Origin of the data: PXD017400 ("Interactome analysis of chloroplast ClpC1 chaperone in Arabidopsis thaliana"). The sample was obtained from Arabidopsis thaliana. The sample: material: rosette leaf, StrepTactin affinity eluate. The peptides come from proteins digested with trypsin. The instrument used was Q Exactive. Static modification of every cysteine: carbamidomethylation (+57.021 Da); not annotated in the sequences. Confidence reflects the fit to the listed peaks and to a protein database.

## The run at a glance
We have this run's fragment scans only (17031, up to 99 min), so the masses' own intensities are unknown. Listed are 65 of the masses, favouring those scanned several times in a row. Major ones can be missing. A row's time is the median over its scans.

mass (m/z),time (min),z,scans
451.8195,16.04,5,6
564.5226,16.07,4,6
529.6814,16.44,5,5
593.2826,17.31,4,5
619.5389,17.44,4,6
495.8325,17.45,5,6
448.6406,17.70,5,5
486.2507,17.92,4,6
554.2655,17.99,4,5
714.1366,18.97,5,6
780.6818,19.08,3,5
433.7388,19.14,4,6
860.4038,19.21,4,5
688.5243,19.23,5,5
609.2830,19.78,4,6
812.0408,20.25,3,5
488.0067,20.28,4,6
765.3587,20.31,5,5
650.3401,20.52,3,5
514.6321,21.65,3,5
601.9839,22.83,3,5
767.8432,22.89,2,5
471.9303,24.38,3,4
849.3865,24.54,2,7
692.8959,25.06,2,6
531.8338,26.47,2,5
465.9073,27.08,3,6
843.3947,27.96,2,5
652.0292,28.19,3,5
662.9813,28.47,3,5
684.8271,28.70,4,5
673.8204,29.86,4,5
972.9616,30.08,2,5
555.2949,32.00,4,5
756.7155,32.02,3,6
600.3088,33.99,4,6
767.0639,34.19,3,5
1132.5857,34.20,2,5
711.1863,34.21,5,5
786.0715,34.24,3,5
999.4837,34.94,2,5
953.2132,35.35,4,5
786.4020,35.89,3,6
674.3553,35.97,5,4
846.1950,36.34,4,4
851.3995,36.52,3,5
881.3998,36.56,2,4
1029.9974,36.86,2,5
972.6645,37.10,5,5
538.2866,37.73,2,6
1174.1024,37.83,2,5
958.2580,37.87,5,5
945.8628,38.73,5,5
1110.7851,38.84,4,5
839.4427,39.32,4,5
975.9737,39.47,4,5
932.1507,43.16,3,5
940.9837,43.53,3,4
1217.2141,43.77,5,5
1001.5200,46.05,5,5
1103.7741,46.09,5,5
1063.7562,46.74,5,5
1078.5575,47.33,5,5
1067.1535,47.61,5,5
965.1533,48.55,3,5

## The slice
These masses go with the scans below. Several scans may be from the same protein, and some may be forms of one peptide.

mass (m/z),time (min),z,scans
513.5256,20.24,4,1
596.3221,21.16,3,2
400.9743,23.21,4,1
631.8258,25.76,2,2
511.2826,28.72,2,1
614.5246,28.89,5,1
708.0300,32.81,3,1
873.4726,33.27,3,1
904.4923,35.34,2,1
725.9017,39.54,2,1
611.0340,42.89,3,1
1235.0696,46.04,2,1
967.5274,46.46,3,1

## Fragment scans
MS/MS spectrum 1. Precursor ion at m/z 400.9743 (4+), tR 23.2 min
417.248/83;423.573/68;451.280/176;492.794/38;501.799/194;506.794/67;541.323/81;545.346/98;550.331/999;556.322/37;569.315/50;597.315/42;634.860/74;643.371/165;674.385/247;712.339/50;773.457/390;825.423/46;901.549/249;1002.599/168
Call: VDTWPTKVEKLER (0.99)
Peak labels: y3+ = 417.25, y4+ = 545.35, y5+ = 674.39, y6+ = 773.46, y7+ = 901.55, y7++ = 451.28, y8+ = 1002.60, y8++ = 501.80, y9++ = 550.33, y10++ = 643.37, y8-H2O++ = 492.79, y9-H2O++ = 541.32, y10-NH3++ = 634.86

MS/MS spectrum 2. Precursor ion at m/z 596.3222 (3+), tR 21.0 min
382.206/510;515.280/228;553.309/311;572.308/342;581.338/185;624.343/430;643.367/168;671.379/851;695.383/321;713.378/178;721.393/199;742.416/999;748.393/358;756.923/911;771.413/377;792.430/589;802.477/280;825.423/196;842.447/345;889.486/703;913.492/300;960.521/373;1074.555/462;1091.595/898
Call: ASIDKGVAFANKPAAAAAN (0.99)
Peak labels: b5+ = 515.28, b6+ = 572.31, b7+ = 671.38, b8+ = 742.42, b9+ = 889.49, b10+ = 960.52, b11+ = 1074.56, b15++ = 721.39, b16++ = 756.92, b17++ = 792.43, b16-NH3++ = 748.39

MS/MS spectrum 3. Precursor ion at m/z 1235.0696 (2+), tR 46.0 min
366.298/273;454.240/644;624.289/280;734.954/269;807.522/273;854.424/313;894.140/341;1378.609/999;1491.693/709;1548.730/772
Call: GAFDTSLDNGIDFFDTAEVYGSK (0.60)
Peak labels: y8+ = 854.42, y12+ = 1378.61, y13+ = 1491.69, y14+ = 1548.73

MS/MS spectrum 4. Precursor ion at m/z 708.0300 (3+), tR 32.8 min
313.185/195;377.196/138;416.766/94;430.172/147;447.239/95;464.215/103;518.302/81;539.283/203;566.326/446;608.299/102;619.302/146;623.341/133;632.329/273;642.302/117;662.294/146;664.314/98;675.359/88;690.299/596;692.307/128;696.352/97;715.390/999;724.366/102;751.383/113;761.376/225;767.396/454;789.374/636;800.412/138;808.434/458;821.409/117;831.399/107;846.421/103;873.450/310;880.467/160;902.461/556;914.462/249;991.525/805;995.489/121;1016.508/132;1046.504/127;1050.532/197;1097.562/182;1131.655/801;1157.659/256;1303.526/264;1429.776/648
Call: YVNEWPSNPPSFKEIVSK selected as M+1 (0.60)
Peak labels: y10+ = 1131.66, y10++ = 566.33, y13+ = 1429.78, y13++ = 715.39, y14++ = 808.43, b5+ = 692.31, a5+ = 664.31, int(NEW) = 430.17, int(FKEI) = 518.30

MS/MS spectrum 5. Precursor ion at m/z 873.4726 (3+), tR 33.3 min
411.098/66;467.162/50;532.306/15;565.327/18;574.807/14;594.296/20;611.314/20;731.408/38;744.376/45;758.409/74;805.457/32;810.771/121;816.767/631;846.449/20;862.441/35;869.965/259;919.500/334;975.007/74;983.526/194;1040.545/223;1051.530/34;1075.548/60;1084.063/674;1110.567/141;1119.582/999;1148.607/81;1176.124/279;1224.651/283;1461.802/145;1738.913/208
Call: GIPLASNQVNYSLIYRAPEQTGVK (0.99)
Peak labels: y5+ = 532.31, y7+ = 758.41, y10+ = 1148.61, y10++ = 574.81, y13+ = 1461.80, y13++ = 731.41, y15+ = 1738.91, y15++ = 869.97, y16++ = 919.50, y17++ = 983.53, y18++ = 1040.55, y19++ = 1084.06, y20++ = 1119.58, y21++ = 1176.12, y22++ = 1224.65, y22+++ = 816.77, y17-NH3++ = 975.01, y19-NH3++ = 1075.55, y20-H2O++ = 1110.57, int(PLASNQ) = 611.31

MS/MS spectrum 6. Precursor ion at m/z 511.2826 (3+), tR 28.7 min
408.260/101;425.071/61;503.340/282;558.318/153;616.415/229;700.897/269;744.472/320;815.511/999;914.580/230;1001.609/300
Call: MGDLNSVAQISKLR (0.99)
Peak labels: y5+ = 616.42, y6+ = 744.47, y7+ = 815.51, y7++ = 408.26, y8+ = 914.58, y9+ = 1001.61, y13++ = 700.90

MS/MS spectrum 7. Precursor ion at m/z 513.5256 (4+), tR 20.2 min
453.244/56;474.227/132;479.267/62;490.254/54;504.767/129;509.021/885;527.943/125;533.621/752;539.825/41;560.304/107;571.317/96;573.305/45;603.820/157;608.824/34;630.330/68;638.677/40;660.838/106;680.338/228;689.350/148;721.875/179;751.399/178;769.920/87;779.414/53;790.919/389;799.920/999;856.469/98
Call: HTTLPENYVRPISDRPR (0.90)
Peak labels: y5+ = 630.33, y12++ = 751.40, y13++ = 799.92, y13+++ = 533.62, y14++ = 856.47, y14+++ = 571.32, y16+++ = 638.68, b4+ = 453.24, y13-H2O++ = 790.92, p-H2O++++ = 509.02

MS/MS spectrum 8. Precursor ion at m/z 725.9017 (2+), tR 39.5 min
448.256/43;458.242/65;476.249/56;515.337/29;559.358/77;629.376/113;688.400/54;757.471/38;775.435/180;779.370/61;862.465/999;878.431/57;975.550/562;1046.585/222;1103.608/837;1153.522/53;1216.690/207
Call: FSLGAISSETLLGR (0.99)
Peak labels: y5+ = 559.36, y6+ = 688.40, y7+ = 775.44, y8+ = 862.47, y9+ = 975.55, y10+ = 1046.59, y11+ = 1103.61, y12+ = 1216.69, b5+ = 476.25, b5-H2O+ = 458.24, a5+ = 448.26

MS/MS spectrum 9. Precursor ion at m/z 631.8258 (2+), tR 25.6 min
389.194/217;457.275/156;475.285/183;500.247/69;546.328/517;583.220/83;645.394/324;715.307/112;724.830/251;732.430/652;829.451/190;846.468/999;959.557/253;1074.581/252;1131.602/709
Against scan 6, this peptide measures about 269.19 Da lighter. Shifted by that mass: that scan's y6+ to 475.29 (y4+ here), y7+ to 546.33 (y5+ here), y8+ to 645.39 (y6+ here), y9+ to 732.43 (y7+ here).
Call: MGDLNSVAQISK (0.99)
Peak labels: y4+ = 475.29, y5+ = 546.33, y6+ = 645.39, y7+ = 732.43, y8+ = 846.47, y9+ = 959.56, y10+ = 1074.58, y11+ = 1131.60, y4-H2O+ = 457.28, y8-NH3+ = 829.45

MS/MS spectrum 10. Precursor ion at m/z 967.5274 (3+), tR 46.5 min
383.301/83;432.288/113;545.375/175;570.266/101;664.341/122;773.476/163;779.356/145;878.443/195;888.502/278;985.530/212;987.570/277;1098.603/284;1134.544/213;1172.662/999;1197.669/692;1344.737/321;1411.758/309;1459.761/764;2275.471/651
Call: LSEGVEKLELVFQQQGGAVDDLLTIAK (0.90)
Peak labels: y7+ = 773.48, y8+ = 888.50, y9+ = 987.57, y12+ = 1172.66, b10+ = 1098.60, b11+ = 1197.67, b12+ = 1344.74

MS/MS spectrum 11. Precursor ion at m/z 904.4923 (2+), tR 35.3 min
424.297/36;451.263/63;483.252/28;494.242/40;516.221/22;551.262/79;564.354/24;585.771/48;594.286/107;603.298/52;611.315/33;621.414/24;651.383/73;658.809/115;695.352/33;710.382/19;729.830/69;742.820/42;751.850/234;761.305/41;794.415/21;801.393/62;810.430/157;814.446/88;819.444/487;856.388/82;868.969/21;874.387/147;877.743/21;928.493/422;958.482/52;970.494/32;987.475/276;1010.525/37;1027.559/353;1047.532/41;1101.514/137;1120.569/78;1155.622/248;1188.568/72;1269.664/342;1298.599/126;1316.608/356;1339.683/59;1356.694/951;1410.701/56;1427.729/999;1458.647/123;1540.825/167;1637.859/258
Against scan 5, the neutral mass is about 810.43 Da lighter. Shifted by that mass, divided by the ion's charge: that scan's y13+ to 651.38 (y5+ here), y15+ to 928.49 (y7+ here), y22++ to 819.44 (y14++ here).
Call: GIPLASNQVNYSLIYR (0.99)
Peak labels: y3+ = 451.26, y4+ = 564.35, y5+ = 651.38, y6+ = 814.45, y7+ = 928.49, y8+ = 1027.56, y9+ = 1155.62, y10+ = 1269.66, y11+ = 1356.69, y12+ = 1427.73, y13+ = 1540.83, y14+ = 1637.86, y14++ = 819.44, y8-NH3+ = 1010.53, y12-NH3+ = 1410.70, y14-H2O++ = 810.43, int(PLASNQ) = 611.32

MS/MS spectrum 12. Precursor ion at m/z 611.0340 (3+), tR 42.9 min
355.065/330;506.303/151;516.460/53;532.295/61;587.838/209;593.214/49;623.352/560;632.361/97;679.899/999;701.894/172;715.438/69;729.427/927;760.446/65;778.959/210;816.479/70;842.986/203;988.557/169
Call: RRTLEEILYALVVQK (0.99)
Peak labels: b8++ = 506.30, b9++ = 587.84, b10++ = 623.35, b11++ = 679.90, b12++ = 729.43, b13++ = 778.96, b14++ = 842.99

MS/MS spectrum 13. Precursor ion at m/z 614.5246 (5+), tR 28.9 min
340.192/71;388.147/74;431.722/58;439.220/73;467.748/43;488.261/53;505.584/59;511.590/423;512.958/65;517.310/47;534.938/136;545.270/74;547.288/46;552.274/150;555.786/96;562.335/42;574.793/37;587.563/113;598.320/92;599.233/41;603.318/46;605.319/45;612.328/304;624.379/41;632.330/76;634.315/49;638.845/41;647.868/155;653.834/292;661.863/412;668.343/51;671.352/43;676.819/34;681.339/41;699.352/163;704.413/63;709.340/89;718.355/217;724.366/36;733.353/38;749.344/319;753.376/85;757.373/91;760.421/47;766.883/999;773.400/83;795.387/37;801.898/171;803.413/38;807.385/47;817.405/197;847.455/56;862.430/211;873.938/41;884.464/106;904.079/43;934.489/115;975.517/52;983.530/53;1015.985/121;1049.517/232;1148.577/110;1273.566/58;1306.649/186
Call: HTEALFGKPEIVITPEGTVDSSKDEQIK (0.99)
Peak labels: y4+ = 517.31, y5+ = 632.33, y6+ = 760.42, y7+ = 847.46, y8+ = 934.49, y8++ = 467.75, y9+ = 1049.52, y10+ = 1148.58, y10++ = 574.79, y12+ = 1306.65, y12++ = 653.83, y13++ = 718.36, y14++ = 766.88, y14+++ = 511.59, y15++ = 817.41, y15+++ = 545.27, y16++ = 873.94, b5+ = 552.27, b6+ = 699.35, b8+ = 884.46, b10++ = 555.79, b11++ = 612.33, b12++ = 661.86, b14+++ = 512.96, y13-H2O++ = 709.34, b6-H2O+ = 681.34, b11-H2O++ = 603.32, a6+ = 671.35

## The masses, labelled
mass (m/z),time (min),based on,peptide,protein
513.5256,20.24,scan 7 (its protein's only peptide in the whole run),HTTLPENYVRPISDRPR,DMR6 (rests on one peptide)
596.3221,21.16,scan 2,ASIDKGVAFANKPAAAAAN,At3g47520
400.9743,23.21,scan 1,VDTWPTKVEKLER,At3g17800
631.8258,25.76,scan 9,MGDLNSVAQISK,At3g17800
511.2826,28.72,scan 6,MGDLNSVAQISKLR,At3g17800
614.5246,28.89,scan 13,HTEALFGKPEIVITPEGTVDSSKDEQIK,At3g17800
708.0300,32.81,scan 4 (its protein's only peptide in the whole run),YVNEWPSNPPSFKEIVSK selected as M+1 (uncertain),"DMR6, if the peptide is right (rests on one peptide)"
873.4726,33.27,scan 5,GIPLASNQVNYSLIYRAPEQTGVK,At1g06690
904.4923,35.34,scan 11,GIPLASNQVNYSLIYR,At1g06690
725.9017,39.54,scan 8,FSLGAISSETLLGR,At1g06690
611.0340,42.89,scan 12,RRTLEEILYALVVQK,At3g17800
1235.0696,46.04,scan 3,GAFDTSLDNGIDFFDTAEVYGSK (uncertain),"At1g06690, if the peptide is right"
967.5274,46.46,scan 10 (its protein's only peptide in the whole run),LSEGVEKLELVFQQQGGAVDDLLTIAK,PDE318 (rests on one peptide)

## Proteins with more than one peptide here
- Scans 1, 6, 9, 12 and 13: 5 peptides of UV-B-induced protein At3g17800, chloroplastic (At3g17800, Q9LVJ0). These scans cover residues 163-177, 199-211, 233-246 and 358-385 of its 421 residues.
- Scans 5, 8 and 11: 3 peptides of Uncharacterized oxidoreductase At1g06690, chloroplastic (At1g06690, Q94A68). These scans cover residues 112-125 and 226-249 of its 377 residues. Scan 3 may belong here too.